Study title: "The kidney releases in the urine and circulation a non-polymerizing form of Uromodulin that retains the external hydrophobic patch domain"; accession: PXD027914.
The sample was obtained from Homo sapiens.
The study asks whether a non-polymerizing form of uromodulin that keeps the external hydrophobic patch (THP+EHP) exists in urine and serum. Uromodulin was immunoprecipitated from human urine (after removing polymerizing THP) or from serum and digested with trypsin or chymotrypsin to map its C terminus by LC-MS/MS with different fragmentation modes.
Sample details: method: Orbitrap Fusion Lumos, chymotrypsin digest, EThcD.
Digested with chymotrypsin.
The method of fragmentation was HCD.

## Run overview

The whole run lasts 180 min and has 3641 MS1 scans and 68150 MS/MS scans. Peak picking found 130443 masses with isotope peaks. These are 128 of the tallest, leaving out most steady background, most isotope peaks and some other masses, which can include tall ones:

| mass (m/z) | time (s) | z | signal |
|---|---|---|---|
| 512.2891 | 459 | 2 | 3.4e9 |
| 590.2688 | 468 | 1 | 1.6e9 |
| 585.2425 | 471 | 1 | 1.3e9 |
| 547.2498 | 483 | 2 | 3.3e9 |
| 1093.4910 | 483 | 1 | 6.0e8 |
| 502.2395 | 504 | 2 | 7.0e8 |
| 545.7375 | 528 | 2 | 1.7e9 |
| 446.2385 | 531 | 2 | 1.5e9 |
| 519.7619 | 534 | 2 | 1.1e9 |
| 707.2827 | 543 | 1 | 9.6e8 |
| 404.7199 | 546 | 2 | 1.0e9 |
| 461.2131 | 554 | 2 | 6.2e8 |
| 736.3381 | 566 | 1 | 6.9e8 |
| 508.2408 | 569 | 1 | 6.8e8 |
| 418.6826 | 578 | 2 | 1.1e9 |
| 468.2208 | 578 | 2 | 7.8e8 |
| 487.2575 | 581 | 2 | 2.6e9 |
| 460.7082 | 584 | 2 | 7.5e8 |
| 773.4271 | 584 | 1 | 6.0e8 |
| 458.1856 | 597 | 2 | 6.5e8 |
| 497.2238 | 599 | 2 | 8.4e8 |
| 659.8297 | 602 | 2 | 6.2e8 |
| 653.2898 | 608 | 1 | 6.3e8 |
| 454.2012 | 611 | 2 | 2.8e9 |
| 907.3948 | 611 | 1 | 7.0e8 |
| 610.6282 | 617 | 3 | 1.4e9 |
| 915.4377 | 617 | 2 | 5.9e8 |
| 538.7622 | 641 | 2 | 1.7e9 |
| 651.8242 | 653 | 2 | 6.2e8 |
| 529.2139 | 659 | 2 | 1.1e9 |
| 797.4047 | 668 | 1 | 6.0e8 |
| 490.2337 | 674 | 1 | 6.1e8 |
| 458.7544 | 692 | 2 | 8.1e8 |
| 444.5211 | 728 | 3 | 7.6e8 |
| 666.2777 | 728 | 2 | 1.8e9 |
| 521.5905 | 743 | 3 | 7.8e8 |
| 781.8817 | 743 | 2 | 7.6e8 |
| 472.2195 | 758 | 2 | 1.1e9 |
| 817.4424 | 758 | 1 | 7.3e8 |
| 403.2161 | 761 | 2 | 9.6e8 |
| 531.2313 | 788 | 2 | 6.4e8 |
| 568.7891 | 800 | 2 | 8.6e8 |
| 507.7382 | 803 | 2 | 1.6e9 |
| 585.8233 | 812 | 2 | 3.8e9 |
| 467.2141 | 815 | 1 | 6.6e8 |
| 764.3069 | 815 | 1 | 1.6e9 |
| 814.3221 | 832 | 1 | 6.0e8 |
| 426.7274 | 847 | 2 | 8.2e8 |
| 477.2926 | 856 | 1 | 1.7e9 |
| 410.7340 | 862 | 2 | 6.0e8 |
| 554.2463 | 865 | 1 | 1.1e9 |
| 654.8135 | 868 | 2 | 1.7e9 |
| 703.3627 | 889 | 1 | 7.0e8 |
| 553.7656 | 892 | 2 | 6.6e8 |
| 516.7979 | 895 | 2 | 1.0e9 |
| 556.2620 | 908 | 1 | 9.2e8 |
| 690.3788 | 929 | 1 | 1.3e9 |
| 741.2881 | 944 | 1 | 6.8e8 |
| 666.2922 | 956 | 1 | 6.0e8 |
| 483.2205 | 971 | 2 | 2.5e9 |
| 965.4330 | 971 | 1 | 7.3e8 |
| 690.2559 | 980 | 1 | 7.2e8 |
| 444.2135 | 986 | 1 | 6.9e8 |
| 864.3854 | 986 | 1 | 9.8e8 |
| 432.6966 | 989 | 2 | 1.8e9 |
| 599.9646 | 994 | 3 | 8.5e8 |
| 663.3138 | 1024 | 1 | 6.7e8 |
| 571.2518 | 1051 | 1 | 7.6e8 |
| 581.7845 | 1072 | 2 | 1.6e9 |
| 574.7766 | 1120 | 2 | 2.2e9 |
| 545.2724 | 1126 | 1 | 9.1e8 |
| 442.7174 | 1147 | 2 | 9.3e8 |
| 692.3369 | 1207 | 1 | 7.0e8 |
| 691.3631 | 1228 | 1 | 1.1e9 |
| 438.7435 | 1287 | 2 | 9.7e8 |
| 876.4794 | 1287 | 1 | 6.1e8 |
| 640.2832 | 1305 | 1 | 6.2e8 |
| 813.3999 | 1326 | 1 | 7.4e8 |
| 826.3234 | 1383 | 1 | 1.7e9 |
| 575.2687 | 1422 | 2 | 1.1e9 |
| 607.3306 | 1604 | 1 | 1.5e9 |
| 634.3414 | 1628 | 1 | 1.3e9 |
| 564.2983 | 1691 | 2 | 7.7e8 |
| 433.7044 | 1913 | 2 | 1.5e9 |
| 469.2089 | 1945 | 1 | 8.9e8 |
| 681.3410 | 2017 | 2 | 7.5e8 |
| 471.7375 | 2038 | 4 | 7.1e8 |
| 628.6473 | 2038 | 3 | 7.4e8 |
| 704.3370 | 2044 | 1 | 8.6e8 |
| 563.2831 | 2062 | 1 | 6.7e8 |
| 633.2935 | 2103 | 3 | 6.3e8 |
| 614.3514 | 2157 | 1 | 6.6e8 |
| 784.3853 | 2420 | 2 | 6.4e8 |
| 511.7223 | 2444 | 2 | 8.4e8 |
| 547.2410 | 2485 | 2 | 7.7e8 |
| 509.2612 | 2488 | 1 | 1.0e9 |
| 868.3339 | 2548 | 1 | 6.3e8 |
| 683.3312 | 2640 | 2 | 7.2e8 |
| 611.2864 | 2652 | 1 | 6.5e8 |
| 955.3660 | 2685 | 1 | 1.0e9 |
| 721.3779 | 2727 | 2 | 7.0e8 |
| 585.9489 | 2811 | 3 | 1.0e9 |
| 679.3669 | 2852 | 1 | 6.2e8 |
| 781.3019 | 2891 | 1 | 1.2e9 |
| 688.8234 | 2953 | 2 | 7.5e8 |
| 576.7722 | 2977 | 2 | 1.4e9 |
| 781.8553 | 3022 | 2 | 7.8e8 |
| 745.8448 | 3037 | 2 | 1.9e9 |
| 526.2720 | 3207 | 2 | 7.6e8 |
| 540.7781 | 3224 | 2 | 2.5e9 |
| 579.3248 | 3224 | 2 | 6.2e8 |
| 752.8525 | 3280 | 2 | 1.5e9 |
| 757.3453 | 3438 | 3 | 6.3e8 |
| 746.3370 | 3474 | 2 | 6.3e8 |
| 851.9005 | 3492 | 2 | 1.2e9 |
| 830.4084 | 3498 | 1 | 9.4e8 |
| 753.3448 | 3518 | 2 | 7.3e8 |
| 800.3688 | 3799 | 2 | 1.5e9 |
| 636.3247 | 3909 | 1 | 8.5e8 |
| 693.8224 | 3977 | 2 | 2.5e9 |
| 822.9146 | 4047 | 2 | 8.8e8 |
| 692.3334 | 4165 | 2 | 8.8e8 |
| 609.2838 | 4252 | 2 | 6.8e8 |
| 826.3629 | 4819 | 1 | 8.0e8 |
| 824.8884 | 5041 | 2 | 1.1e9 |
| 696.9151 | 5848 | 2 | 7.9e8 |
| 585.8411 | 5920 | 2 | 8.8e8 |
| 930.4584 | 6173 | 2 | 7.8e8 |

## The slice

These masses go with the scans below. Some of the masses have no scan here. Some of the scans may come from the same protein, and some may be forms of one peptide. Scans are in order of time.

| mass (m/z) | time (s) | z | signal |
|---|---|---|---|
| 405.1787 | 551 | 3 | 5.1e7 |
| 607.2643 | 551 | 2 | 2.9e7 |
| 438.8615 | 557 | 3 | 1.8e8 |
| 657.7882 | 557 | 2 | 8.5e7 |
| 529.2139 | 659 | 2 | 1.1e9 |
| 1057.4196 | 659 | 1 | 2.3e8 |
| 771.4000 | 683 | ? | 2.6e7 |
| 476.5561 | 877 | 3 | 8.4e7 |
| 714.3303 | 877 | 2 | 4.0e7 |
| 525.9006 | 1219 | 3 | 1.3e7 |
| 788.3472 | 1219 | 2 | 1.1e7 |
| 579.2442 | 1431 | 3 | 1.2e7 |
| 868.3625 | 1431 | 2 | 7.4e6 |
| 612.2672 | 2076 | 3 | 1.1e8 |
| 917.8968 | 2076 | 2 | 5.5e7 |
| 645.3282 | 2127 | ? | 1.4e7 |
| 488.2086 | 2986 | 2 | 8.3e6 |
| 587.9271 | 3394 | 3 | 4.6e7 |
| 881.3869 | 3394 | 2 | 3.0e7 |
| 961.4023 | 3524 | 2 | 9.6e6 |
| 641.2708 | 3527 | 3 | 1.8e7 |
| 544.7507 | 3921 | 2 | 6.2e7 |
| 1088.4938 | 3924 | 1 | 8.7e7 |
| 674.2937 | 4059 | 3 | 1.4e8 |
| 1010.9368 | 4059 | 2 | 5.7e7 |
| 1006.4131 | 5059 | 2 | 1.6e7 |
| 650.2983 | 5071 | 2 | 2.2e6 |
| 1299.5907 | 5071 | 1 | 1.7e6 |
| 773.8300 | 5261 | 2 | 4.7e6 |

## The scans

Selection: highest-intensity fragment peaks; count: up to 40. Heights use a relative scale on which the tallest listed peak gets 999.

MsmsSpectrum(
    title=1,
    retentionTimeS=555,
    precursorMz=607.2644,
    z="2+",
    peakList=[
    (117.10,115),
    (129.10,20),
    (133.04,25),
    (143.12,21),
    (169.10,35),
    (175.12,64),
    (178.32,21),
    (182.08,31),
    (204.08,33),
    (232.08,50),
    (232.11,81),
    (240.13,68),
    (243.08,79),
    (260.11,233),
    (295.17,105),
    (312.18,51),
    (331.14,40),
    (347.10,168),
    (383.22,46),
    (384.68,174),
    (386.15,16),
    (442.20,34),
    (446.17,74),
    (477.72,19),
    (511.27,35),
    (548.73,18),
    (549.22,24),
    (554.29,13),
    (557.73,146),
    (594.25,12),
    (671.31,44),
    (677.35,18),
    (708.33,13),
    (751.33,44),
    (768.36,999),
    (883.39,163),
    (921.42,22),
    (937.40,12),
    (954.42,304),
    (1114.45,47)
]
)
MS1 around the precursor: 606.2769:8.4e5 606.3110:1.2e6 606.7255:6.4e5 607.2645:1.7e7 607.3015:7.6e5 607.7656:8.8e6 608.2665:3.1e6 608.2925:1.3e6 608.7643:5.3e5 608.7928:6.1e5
What it could be:
#1 VC(+57.02)ADPC(+57.02)QAHR	99%
Protein: Uromodulin (UMOD, P07911)
Assignments: y6 (768.36) | y8 (954.42) | b2 (260.11) | y6^2 (384.68) | internal C(+57.02)AD (347.10) | y7 (883.39) | y9^2 (557.73) | a2 (232.11) | b4 (446.17) | y1 (175.12) | y2 (312.18) | internal C(+57.02)A (232.08) | y9 (1114.45) | y3 (383.22) | y5 (671.31) | y6-NH3 (751.33) | b3 (331.14) | y4 (511.27) | y7^2 (442.20) | internal C(+57.02)A-CO (204.08) | imm C(cam) (133.04) | y9-NH3^2 (549.22) | y8^2 (477.72) | y9-H2O^2 (548.73) | internal PC(+57.02)Q (386.15) | y8-NH3 (937.40) | internal PC(+57.02)QAH (594.25)

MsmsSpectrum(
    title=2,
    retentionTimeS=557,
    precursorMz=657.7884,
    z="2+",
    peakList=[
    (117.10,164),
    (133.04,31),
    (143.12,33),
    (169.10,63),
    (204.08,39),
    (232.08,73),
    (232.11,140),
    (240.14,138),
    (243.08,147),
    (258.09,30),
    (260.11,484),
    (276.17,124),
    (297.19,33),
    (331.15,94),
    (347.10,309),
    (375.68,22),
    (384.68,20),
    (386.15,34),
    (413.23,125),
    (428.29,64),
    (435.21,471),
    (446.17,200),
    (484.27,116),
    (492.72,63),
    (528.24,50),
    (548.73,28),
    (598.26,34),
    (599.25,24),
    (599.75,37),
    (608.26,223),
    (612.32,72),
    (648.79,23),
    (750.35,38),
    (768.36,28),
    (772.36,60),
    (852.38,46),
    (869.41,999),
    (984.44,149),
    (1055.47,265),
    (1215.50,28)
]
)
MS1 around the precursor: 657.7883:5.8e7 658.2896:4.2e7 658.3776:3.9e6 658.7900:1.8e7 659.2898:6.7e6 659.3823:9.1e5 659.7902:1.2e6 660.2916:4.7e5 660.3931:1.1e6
Against scan 1, the neutral mass is about 101.05 Da heavier. The peaks in common include scan 1's b2, b3 and b4. Shifted by that mass: that scan's y1 to 276.17 (y2 here), y2 to 413.23 (y3 here), y3 to 484.27 (y4 here), y4 to 612.32 (y5 here), y5 to 772.36 (y6 here).
What it could be:
#1 VC(+57.02)ADPC(+57.02)QAHRT	99%
Protein: Uromodulin (UMOD, P07911)
Assignments: y7 (869.41) | b2 (260.11) | y7^2 (435.21) | internal C(+57.02)AD (347.10) | y9 (1055.47) | y10^2 (608.26) | b4 (446.17) | y8 (984.44) | a2 (232.11) | y3 (413.23) | y2 (276.17) | y4 (484.27) | b3 (331.15) | internal C(+57.02)A (232.08) | y5 (612.32) | y8^2 (492.72) | y6 (772.36) | y9^2 (528.24) | y7-NH3 (852.38) | internal C(+57.02)A-CO (204.08) | internal PC(+57.02)QAHR (750.35) | y10-NH3^2 (599.75) | internal PC(+57.02)Q (386.15) | b10^2 (598.26) | imm C(cam) (133.04) | internal PC(+57.02) (258.09) | y10 (1215.50) | y10-H2O^2 (599.25) | precursor-H2O^2 (648.79)

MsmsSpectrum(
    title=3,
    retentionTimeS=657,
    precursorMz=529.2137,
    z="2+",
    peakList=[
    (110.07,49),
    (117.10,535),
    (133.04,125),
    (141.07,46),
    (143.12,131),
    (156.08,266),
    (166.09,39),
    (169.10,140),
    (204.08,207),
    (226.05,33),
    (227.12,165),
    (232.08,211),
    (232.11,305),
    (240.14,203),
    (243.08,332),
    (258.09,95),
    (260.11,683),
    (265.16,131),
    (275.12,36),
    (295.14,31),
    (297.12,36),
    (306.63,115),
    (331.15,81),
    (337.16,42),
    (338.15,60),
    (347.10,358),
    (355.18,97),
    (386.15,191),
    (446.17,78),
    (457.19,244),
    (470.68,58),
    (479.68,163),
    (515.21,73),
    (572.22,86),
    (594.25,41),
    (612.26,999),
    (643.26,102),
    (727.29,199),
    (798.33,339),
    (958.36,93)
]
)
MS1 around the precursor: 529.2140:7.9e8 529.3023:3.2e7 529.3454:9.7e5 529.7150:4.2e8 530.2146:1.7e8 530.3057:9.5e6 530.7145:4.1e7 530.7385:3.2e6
Against scan 1, this peptide measures about 156.10 Da lighter. The peaks in common include scan 1's b2, b3 and b4. Shifted by that mass: scan 1's y2 to 156.08 (y1 here), y3 to 227.12 (y2 here), y4 to 355.18 (y3 here), y5 to 515.21 (y4 here), y6 to 612.26 (y5 here).
What it could be:
#1 VC(+57.02)ADPC(+57.02)QAH	99%
Protein: Uromodulin (UMOD, P07911)
Assignments: y5 (612.26) | b2 (260.11) | internal C(+57.02)AD (347.10) | y7 (798.33) | a2 (232.11) | y1 (156.08) | internal PC(+57.02)QA (457.19) | internal C(+57.02)A (232.08) | internal C(+57.02)A-CO (204.08) | y6 (727.29) | internal PC(+57.02)Q (386.15) | y2 (227.12) | y8^2 (479.68) | imm C(cam) (133.04) | y5^2 (306.63) | y3 (355.18) | internal PC(+57.02) (258.09) | y8 (958.36) | b3 (331.15) | b4 (446.17) | y4 (515.21) | y3-NH3 (338.15) | y8-H2O^2 (470.68) | imm H (110.07) | y3-H2O (337.16)

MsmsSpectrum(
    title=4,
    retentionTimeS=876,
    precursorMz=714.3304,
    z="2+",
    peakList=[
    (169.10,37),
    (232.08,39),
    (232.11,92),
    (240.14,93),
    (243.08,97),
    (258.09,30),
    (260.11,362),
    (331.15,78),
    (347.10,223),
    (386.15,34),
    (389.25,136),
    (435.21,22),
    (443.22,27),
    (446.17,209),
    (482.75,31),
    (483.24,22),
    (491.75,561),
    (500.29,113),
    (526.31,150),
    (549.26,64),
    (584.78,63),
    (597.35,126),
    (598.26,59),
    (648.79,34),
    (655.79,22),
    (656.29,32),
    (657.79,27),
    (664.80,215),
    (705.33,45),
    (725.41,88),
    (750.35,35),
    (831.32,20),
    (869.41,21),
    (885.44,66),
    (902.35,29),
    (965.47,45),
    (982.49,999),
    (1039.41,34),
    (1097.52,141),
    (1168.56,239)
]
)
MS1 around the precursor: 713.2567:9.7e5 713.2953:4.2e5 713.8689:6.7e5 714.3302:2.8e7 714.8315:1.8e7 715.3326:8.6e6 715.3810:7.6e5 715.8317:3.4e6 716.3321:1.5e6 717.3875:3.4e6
Compared with scan 2, this peptide measures about 113.08 Da heavier. Shared peaks include scan 2's b2, b3, b4 and b10^2. Shifted by that mass: scan 2's y2 to 389.25 (y3 here), y3 to 526.31 (y4 here), y4 to 597.35 (y5 here), y5 to 725.41 (y6 here), y6 to 885.44 (y7 here).
What it could be:
#1 VC(+57.02)ADPC(+57.02)QAHRTL	99%
Protein: Uromodulin (UMOD, P07911)
Assignments: y8 (982.49) | y8^2 (491.75) | b2 (260.11) | y10 (1168.56) | internal C(+57.02)AD (347.10) | y11^2 (664.80) | b4 (446.17) | y4 (526.31) | y9 (1097.52) | y3 (389.25) | y5 (597.35) | a2 (232.11) | y6 (725.41) | b3 (331.15) | y7 (885.44) | y9^2 (549.26) | y10^2 (584.78) | b10^2 (598.26) | y8-NH3 (965.47) | precursor-H2O^2 (705.33) | internal C(+57.02)A (232.08) | internal PC(+57.02)QAHR (750.35) | b11^2 (648.79) | internal PC(+57.02)Q (386.15) | b9 (1039.41) | y11-NH3^2 (656.29) | y8-H2O^2 (482.75) | internal PC(+57.02) (258.09) | b8 (902.35) | y7^2 (443.22) | y11-H2O^2 (655.79) | y8-NH3^2 (483.24) | b7 (831.32)

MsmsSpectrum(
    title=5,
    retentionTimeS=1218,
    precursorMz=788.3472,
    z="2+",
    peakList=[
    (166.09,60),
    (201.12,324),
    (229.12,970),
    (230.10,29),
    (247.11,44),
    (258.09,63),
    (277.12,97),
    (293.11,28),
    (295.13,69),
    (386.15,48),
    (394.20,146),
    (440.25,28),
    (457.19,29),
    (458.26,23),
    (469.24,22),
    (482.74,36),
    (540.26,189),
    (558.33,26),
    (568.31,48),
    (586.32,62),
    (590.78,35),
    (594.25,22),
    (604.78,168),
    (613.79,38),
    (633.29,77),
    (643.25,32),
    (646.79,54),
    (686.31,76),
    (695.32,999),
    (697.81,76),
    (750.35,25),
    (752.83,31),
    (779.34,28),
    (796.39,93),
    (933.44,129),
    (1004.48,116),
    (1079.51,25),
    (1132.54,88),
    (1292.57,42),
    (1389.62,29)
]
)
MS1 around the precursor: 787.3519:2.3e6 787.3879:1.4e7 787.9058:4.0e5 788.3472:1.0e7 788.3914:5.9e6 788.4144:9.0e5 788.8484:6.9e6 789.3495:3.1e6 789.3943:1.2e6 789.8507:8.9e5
What it could be:
#1 ADPC(+57.02)QAHRTLDEY	99%
Protein: Uromodulin (UMOD, P07911)
Assignments: y11^2 (695.32) | internal LD (229.12) | internal LD-CO (201.12) | y7 (933.44) | y8 (1004.48) | y6 (796.39) | y9 (1132.54) | b11^2 (633.29) | b12^2 (697.81) | y11-H2O^2 (686.31) | internal PC(+57.02) (258.09) | y10^2 (646.79) | internal PC(+57.02)Q (386.15) | y10 (1292.57) | b6 (643.25) | y12^2 (752.83) | internal PC(+57.02)-CO (230.10) | y11 (1389.62) | internal PC(+57.02)QA (457.19) | precursor-H2O^2 (779.34) | y2-H2O (293.11) | internal PC(+57.02)QAHR (750.35) | internal PC(+57.02)QAH (594.25)

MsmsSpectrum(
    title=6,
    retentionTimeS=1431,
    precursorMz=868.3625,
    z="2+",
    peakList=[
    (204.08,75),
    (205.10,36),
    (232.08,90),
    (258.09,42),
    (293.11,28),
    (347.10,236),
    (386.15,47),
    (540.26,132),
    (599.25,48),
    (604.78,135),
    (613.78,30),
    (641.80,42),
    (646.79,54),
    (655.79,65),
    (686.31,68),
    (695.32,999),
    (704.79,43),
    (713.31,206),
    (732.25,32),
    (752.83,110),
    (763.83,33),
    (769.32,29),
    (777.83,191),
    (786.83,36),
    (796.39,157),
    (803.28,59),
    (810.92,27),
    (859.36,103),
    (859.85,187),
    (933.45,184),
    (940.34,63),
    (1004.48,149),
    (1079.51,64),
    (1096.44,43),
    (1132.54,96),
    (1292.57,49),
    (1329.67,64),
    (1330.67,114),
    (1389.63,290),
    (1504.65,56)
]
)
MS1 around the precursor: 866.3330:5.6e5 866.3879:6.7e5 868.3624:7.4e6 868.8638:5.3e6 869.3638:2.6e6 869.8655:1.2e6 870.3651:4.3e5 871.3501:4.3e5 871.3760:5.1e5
Relative to scan 5, the neutral mass is about 160.03 Da heavier. Shared peaks include scan 5's y7, y8, y9, y10, y10^2, y11, y11^2 and y12^2. Shifted by that mass, divided by the ion's charge: that scan's b6 to 803.28 (b7 here), b11^2 to 713.31 (b12^2 here), b12^2 to 777.83 (b13^2 here).
What it could be:
#1 C(+57.02)ADPC(+57.02)QAHRTLDEY	99%
Protein: Uromodulin (UMOD, P07911)
Assignments: y11^2 (695.32) | y11 (1389.63) | b3 (347.10) | b12^2 (713.31) | b13^2 (777.83) | precursor-NH3^2 (859.85) | y7 (933.45) | y6 (796.39) | y8 (1004.48) | y12^2 (752.83) | precursor-H2O^2 (859.36) | y9 (1132.54) | b2 (232.08) | a2 (204.08) | y11-H2O^2 (686.31) | b11^2 (655.79) | b8 (940.34) | b7 (803.28) | y12 (1504.65) | y10^2 (646.79) | y10 (1292.57) | b10^2 (599.25) | internal PC(+57.02)Q (386.15) | b12-NH3^2 (704.79) | b9 (1096.44) | internal PC(+57.02) (258.09) | b6 (732.25) | b13-NH3^2 (769.32) | y2-H2O (293.11)

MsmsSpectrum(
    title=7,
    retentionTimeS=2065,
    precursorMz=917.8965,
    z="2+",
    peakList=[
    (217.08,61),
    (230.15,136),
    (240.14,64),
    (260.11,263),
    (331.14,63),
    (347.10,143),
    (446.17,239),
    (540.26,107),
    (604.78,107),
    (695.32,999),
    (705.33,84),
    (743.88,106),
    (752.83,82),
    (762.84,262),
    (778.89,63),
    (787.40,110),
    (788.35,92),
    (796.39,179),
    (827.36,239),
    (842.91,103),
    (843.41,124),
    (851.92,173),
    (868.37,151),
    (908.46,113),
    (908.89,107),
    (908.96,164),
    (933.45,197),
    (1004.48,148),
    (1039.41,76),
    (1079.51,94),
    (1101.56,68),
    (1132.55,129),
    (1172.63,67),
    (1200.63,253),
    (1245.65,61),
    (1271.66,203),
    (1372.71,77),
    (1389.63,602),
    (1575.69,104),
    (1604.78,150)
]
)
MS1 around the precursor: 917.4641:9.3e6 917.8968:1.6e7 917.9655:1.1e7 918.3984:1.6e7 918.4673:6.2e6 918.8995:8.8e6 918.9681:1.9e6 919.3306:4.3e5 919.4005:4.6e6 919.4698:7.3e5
Relative to scan 6, this peptide measures about 99.07 Da heavier. Shared peaks include that scan's y6, y7, y8, y9, y11, y11^2 and y12^2. Moved by the same mass, divided by the ion's charge: scan 6's b2 to 331.14 (b3 here), b3 to 446.17 (b4 here), b8 to 1039.41 (b9 here), b11^2 to 705.33 (b12^2 here), b12^2 to 762.84 (b13^2 here).
What it could be:
#1 VC(+57.02)ADPC(+57.02)QAHRTLDEY	99%
Protein: Uromodulin (UMOD, P07911)
Assignments: y11^2 (695.32) | y11 (1389.63) | b2 (260.11) | b13^2 (762.84) | b14^2 (827.36) | b4 (446.17) | y7 (933.45) | y6 (796.39) | y14^2 (868.37) | y8 (1004.48) | internal C(+57.02)AD (347.10) | y9 (1132.55) | precursor-H2O^2 (908.89) | y13 (1575.69) | y13^2 (788.35) | b12^2 (705.33) | y12^2 (752.83) | b9 (1039.41) | b3 (331.14)
Further peaks fit a co-eluting peptide: TKTEELNREVATNSEL, 2+, precursor 917.46. Ions: b2 (230.15) | b9 (1101.56) | b10 (1200.63) | y11 (1245.65) | b11 (1271.66) | b12 (1372.71) | y14 (1604.78)

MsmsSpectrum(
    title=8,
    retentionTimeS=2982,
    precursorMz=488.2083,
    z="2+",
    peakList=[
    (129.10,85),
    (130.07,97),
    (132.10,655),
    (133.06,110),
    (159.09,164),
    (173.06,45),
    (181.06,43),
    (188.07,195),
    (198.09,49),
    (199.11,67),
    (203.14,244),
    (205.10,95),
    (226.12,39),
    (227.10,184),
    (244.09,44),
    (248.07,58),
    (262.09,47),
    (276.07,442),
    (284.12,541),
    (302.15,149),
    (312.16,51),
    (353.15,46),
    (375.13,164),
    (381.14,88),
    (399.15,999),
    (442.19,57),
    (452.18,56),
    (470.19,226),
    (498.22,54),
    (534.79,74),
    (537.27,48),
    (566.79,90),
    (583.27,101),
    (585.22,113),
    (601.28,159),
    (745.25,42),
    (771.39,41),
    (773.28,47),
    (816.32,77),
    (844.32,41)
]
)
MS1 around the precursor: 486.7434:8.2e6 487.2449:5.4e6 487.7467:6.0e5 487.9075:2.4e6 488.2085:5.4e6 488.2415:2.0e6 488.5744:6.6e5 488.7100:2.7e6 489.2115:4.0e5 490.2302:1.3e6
What it could be:
#1 DC(+57.02)VPEGDAL	80%
Protein: Uromodulin (UMOD, P07911), if the peptide is right
Assignments: internal PEGD (399.15) | y1 (132.10) | internal PEG (284.12) | b2 (276.07) | y2 (203.14) | internal PEGDA (470.19) | b3 (375.13) | y6 (601.28) | y6-H2O (583.27) | a8 (816.32) | a2 (248.07) | b7 (773.28) | internal GDA (244.09) | b8 (844.32)

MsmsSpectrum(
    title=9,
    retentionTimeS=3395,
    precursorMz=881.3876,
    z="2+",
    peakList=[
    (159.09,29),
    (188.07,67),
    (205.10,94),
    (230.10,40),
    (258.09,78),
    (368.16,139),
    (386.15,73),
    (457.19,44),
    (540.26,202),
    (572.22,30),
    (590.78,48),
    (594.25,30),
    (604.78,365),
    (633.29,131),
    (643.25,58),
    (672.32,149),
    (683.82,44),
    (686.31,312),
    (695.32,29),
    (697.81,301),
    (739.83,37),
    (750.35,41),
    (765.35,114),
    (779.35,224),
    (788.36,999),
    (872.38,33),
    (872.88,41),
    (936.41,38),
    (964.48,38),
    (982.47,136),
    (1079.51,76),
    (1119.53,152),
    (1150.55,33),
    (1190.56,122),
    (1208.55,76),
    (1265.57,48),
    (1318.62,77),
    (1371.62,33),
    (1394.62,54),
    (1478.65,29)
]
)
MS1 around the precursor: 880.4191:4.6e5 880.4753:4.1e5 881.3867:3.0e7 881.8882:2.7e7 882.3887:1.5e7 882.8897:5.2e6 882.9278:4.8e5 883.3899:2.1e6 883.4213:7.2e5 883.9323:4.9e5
Compared with scan 5, this peptide measures about 186.08 Da heavier. Recurring here: scan 5's b6, b11^2 and b12^2. Moved by the same mass: that scan's y6 to 982.47 (y7 here), y7 to 1119.53 (y8 here), y8 to 1190.56 (y9 here), y9 to 1318.62 (y10 here), y10 to 1478.65 (y11 here).
What it could be:
#1 ADPC(+57.02)QAHRTLDEYW	99%
Protein: Uromodulin (UMOD, P07911)
Assignments: y12^2 (788.36) | b12^2 (697.81) | b13^2 (779.35) | y8 (1119.53) | y2 (368.16) | y7 (982.47) | b11^2 (633.29) | y9 (1190.56) | y1 (205.10) | internal PC(+57.02) (258.09) | y10 (1318.62) | internal PC(+57.02)Q (386.15) | b6 (643.25) | b12 (1394.62) | b11 (1265.57) | internal PC(+57.02)QA (457.19) | precursor-NH3^2 (872.88) | internal PC(+57.02)QAHR (750.35) | internal PC(+57.02)-CO (230.10) | b8 (936.41) | y11^2 (739.83) | b10 (1150.55) | precursor-H2O^2 (872.38) | internal PC(+57.02)QAH (594.25) | b5 (572.22) | y11 (1478.65) | imm W (159.09)

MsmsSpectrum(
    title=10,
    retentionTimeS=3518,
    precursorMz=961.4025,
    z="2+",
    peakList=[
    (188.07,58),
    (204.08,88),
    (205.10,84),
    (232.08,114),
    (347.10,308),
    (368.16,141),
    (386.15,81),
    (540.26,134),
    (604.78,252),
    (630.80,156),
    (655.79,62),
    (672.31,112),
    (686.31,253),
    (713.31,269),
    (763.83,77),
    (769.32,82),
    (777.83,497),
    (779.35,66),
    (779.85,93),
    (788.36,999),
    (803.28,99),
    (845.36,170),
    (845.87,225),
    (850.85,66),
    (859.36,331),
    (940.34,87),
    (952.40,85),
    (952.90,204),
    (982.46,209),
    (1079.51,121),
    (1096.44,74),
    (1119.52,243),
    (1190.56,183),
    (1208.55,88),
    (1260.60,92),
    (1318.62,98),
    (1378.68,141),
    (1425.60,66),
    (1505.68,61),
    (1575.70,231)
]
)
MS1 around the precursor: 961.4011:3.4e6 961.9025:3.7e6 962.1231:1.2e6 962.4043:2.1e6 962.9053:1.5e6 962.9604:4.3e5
Compared with scan 9, the neutral mass is about 160.03 Da heavier. Shared peaks include scan 9's y1, y2, y7, y8, y9, y10 and y12^2. Shifted by that mass, divided by the ion's charge: scan 9's b6 to 803.28 (b7 here), b8 to 1096.44 (b9 here), b11 to 1425.60 (b12 here), b11^2 to 713.31 (b12^2 here), b12^2 to 777.83 (b13^2 here).
What it could be:
#1 C(+57.02)ADPC(+57.02)QAHRTLDEYW	99%
Protein: Uromodulin (UMOD, P07911)
Assignments: y12^2 (788.36) | b13^2 (777.83) | b14^2 (859.36) | b3 (347.10) | b12^2 (713.31) | y8 (1119.52) | y12 (1575.70) | y13^2 (845.87) | y7 (982.46) | precursor-NH3^2 (952.90) | y9 (1190.56) | y2 (368.16) | b2 (232.08) | b7 (803.28) | y10 (1318.62) | y12-NH3^2 (779.85) | a2 (204.08) | b8 (940.34) | precursor-H2O^2 (952.40) | y1 (205.10) | b13-NH3^2 (769.32) | internal PC(+57.02)Q (386.15) | b9 (1096.44) | y12-H2O^2 (779.35) | b12 (1425.60) | b14-NH3^2 (850.85) | b11^2 (655.79)

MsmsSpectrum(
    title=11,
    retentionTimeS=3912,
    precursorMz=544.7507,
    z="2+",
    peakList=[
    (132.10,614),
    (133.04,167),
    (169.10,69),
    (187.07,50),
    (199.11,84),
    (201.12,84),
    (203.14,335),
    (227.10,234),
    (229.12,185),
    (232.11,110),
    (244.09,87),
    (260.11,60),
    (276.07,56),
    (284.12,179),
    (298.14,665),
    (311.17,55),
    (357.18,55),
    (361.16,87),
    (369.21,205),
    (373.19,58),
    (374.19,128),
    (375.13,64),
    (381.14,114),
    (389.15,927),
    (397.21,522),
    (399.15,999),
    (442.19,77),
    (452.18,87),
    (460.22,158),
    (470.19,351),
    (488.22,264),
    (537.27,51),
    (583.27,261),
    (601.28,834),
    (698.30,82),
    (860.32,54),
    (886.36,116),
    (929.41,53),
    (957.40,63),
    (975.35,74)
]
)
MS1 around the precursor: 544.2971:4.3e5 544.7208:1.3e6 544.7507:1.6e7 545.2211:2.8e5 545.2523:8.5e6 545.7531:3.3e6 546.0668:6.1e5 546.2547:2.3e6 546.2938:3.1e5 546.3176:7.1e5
What it could be:
#1 LDC(+57.02)VPEGDAL	99%
Protein: Uromodulin (UMOD, P07911)
Assignments: internal PEGD (399.15) | b3 (389.15) | y6 (601.28) | y1 (132.10) | internal PEGDA (470.19) | y2 (203.14) | b4 (488.22) | y6-H2O (583.27) | internal PE (227.10) | b2 (229.12) | internal PEG (284.12) | imm C(cam) (133.04) | a4 (460.22) | b8 (886.36) | internal C(+57.02)V-CO (232.11) | a3 (361.16) | internal GDA (244.09) | a2 (201.12) | internal PE-CO (199.11) | internal DC(+57.02)V (375.13) | b9 (957.40) | internal C(+57.02)V (260.11) | internal DC(+57.02) (276.07) | y4-H2O (357.18) | a9 (929.41) | internal EG (187.07)

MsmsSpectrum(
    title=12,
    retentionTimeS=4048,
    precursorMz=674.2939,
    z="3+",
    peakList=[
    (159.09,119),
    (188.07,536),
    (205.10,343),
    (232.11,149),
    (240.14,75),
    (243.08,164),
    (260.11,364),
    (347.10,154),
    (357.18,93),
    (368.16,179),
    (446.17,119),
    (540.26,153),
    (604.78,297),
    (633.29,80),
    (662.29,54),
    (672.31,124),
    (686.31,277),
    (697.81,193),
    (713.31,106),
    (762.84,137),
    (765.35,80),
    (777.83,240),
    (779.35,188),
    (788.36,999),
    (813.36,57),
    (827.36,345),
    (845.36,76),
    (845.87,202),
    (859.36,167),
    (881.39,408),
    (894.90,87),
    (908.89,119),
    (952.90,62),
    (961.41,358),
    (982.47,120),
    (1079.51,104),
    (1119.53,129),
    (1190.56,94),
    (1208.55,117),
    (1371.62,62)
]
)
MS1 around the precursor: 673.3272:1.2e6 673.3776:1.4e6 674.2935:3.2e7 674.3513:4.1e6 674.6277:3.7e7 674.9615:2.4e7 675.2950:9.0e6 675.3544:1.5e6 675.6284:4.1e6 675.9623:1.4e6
Against scan 10, this peptide measures about 99.07 Da heavier. Shared peaks include that scan's y1, y2, y7, y8, y9, y12^2 and y13^2. Moved by the same mass, divided by the ion's charge: scan 10's b3 to 446.17 (b4 here), b12^2 to 762.84 (b13^2 here), b13^2 to 827.36 (b14^2 here), b14^2 to 908.89 (b15^2 here).
What it could be:
#1 VC(+57.02)ADPC(+57.02)QAHRTLDEYW	99%
Protein: Uromodulin (UMOD, P07911)
Assignments: y12^2 (788.36) | y14^2 (881.39) | b2 (260.11) | y15^2 (961.41) | b14^2 (827.36) | y1 (205.10) | y13^2 (845.87) | y12-H2O^2 (779.35) | y2 (368.16) | internal C(+57.02)AD (347.10) | a2 (232.11) | b13^2 (762.84) | y8 (1119.53) | y7 (982.47) | b15^2 (908.89) | imm W (159.09) | b4 (446.17) | y9 (1190.56) | y15-NH3^2 (952.90)

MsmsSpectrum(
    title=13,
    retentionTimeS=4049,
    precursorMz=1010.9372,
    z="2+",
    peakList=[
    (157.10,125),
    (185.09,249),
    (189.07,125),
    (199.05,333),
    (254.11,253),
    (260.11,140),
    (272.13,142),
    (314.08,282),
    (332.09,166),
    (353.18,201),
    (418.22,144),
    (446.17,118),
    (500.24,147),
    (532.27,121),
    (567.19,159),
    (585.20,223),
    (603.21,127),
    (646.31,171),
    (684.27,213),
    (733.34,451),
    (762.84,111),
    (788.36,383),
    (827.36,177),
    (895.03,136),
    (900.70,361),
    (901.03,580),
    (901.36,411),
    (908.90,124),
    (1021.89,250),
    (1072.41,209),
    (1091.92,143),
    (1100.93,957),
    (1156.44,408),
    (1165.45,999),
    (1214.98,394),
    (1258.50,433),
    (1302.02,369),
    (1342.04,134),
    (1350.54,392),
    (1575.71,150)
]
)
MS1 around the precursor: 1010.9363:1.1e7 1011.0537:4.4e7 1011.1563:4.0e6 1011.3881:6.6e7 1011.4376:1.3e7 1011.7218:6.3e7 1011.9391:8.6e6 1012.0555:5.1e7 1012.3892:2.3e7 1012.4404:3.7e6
The same neutral mass as scan 12, at another charge and at about the same time. Recurring here: that scan's b2, b4, b13^2, b14^2, b15^2 and y12^2.
What it could be:
#1 VC(+57.02)ADPC(+57.02)QAHRTLDEYW	90%
Protein: Uromodulin (UMOD, P07911)
Assignments: y12^2 (788.36) | b14^2 (827.36) | y12 (1575.71) | b2 (260.11) | b15^2 (908.90) | b4 (446.17) | b13^2 (762.84)

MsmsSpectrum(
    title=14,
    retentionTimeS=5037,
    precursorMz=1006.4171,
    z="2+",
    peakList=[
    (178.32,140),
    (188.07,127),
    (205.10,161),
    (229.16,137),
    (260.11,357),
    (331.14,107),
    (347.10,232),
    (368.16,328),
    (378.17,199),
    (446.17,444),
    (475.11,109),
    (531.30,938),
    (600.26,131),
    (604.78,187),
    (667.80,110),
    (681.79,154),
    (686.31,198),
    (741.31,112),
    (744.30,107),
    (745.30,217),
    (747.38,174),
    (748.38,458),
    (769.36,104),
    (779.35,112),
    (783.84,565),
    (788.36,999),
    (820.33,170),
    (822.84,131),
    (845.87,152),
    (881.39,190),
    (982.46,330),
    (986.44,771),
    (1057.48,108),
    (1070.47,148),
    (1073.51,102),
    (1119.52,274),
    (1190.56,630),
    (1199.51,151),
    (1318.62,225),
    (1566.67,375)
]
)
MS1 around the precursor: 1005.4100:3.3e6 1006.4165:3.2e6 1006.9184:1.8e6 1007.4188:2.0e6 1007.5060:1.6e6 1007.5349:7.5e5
Relative to scan 13, the neutral mass is about 9.04 Da lighter. The peaks in common include scan 13's b2 and b4. Moved by the same mass, divided by the ion's charge: that scan's b14^2 to 822.84, y12 to 1566.67, y12^2 to 783.84.
What it could be:
#1 VC(+57.02)ADPC(+47.98)QAHRTLDEYW	90%
Protein: Uromodulin (UMOD, P07911)
Assignments: y9 (1190.56) | y12^2 (783.84) | b4 (446.17) | y12 (1566.67) | b2 (260.11) | y7 (982.46) | y2 (368.16) | y8 (1119.52) | internal C(+57.02)AD (347.10) | y10 (1318.62) | y1 (205.10) | b14^2 (822.84) | internal PC(+47.98)QAHR (741.31) | b3 (331.14)

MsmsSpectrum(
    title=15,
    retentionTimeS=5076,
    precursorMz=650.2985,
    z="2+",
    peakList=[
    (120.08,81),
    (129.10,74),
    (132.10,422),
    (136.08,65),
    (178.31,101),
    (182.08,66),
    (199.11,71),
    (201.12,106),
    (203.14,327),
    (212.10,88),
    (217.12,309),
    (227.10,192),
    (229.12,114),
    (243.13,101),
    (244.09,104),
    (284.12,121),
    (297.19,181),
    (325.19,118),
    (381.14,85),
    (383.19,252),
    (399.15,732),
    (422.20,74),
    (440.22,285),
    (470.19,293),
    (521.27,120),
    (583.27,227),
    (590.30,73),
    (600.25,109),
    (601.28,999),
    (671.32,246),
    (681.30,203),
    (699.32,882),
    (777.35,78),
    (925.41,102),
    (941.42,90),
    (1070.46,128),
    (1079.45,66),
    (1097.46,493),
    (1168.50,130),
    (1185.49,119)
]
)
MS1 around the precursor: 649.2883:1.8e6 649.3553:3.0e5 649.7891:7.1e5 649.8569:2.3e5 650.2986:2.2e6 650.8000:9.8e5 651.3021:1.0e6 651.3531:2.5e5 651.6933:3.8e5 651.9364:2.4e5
Against scan 11, the neutral mass is about 211.10 Da heavier. Shared peaks include scan 11's y1, y2 and y6. Shifted by that mass: that scan's b2 to 440.22 (b5 here), b3 to 600.25 (b6 here), b4 to 699.32 (b7 here), b8 to 1097.46 (b11 here), b9 to 1168.50 (b12 here).
What it could be:
#1 GPGLDC(+57.02)VPEGDAL	99%
Protein: Uromodulin (UMOD, P07911)
Assignments: y6 (601.28) | b7 (699.32) | internal PEGD (399.15) | b11 (1097.46) | y1 (132.10) | y2 (203.14) | internal PEGDA (470.19) | b5 (440.22) | internal PGLD (383.19) | a7 (671.32) | y6-H2O (583.27) | b7-H2O (681.30) | internal PE (227.10) | a4 (297.19) | b12 (1168.50) | internal PEG (284.12) | b4 (325.19) | internal LD (229.12) | b6 (600.25) | internal LD-CO (201.12) | internal GDA (244.09) | b9 (925.41) | b3 (212.10) | b5-H2O (422.20) | internal PE-CO (199.11) | b11-H2O (1079.45)

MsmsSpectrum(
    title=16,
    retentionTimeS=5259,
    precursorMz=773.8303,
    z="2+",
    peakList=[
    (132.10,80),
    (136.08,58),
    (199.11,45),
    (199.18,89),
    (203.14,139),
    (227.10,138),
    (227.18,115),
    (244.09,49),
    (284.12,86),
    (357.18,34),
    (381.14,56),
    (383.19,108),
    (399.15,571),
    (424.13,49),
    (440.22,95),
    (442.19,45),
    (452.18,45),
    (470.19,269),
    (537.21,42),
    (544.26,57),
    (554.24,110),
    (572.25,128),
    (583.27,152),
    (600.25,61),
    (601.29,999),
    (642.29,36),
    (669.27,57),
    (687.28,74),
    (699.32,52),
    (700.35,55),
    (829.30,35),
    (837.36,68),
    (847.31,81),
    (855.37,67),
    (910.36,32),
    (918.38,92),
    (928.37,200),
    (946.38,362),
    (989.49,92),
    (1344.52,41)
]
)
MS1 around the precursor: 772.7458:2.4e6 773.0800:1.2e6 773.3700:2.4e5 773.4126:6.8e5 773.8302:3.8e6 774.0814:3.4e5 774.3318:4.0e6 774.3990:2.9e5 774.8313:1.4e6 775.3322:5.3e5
Compared with scan 15, the neutral mass is about 247.06 Da heavier. Recurring here: that scan's y1, y2 and y6. Shifted by that mass: scan 15's b4 to 572.25 (b6 here), b5 to 687.28 (b7 here), b6 to 847.31 (b8 here), b7 to 946.38 (b9 here), b11 to 1344.52 (b13 here).
What it could be:
#1 SC(+57.02)GPGLDC(+57.02)VPEGDAL	90%
Protein: Uromodulin (UMOD, P07911)
Assignments: y6 (601.29) | internal PEGD (399.15) | b9 (946.38) | internal PEGDA (470.19) | b9-H2O (928.37) | y6-H2O (583.27) | y2 (203.14) | internal PE (227.10) | b6 (572.25) | b6-H2O (554.24) | internal PGLD (383.19) | a9 (918.38) | internal PEG (284.12) | b8 (847.31) | y1 (132.10) | b7 (687.28) | a6 (544.26) | b7-H2O (669.27) | y7 (700.35) | internal GDA (244.09) | internal PE-CO (199.11) | b13 (1344.52) | internal PGLDC(+57.02)V (642.29) | b8-H2O (829.30) | y4-H2O (357.18)

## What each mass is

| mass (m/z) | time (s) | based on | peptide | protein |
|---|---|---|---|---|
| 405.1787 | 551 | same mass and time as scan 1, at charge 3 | VC(+57.02)ADPC(+57.02)QAHR | UMOD |
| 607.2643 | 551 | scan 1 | VC(+57.02)ADPC(+57.02)QAHR | UMOD |
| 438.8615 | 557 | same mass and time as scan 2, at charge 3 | VC(+57.02)ADPC(+57.02)QAHRT | UMOD |
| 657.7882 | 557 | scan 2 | VC(+57.02)ADPC(+57.02)QAHRT | UMOD |
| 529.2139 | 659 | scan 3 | VC(+57.02)ADPC(+57.02)QAH | UMOD |
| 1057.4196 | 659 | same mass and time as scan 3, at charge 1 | VC(+57.02)ADPC(+57.02)QAH | UMOD |
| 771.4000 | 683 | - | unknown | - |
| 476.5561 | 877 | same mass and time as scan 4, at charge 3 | VC(+57.02)ADPC(+57.02)QAHRTL | UMOD |
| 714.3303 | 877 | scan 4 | VC(+57.02)ADPC(+57.02)QAHRTL | UMOD |
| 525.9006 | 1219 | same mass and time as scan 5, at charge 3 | ADPC(+57.02)QAHRTLDEY | UMOD |
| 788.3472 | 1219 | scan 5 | ADPC(+57.02)QAHRTLDEY | UMOD |
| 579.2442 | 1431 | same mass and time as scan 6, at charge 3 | C(+57.02)ADPC(+57.02)QAHRTLDEY | UMOD |
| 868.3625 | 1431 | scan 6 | C(+57.02)ADPC(+57.02)QAHRTLDEY | UMOD |
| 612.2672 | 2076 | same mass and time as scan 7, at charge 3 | VC(+57.02)ADPC(+57.02)QAHRTLDEY | UMOD |
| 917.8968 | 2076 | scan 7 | VC(+57.02)ADPC(+57.02)QAHRTLDEY | UMOD |
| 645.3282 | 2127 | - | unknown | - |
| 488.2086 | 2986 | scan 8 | DC(+57.02)VPEGDAL (uncertain) | UMOD, if the peptide is right |
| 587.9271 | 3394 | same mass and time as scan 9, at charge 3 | ADPC(+57.02)QAHRTLDEYW | UMOD |
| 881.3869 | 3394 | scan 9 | ADPC(+57.02)QAHRTLDEYW | UMOD |
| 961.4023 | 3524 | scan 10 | C(+57.02)ADPC(+57.02)QAHRTLDEYW | UMOD |
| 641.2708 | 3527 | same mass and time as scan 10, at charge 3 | C(+57.02)ADPC(+57.02)QAHRTLDEYW | UMOD |
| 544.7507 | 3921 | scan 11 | LDC(+57.02)VPEGDAL | UMOD |
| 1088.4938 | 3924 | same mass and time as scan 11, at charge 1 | LDC(+57.02)VPEGDAL | UMOD |
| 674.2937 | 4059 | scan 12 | VC(+57.02)ADPC(+57.02)QAHRTLDEYW | UMOD |
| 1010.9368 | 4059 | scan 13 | VC(+57.02)ADPC(+57.02)QAHRTLDEYW | UMOD |
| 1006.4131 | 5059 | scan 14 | VC(+57.02)ADPC(+47.98)QAHRTLDEYW | UMOD |
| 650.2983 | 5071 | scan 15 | GPGLDC(+57.02)VPEGDAL | UMOD |
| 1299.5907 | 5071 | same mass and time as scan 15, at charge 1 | GPGLDC(+57.02)VPEGDAL | UMOD |
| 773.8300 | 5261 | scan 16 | SC(+57.02)GPGLDC(+57.02)VPEGDAL | UMOD |

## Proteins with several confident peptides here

- Scans 1, 2, 3, 4, 5, 6, 7, 9, 10, 11, 12, 13, 14, 15 and 16: 13 peptides of Uromodulin (UMOD, P07911). These scans cover residues 154-184 of its 640 residues. Scan 8 may belong here too.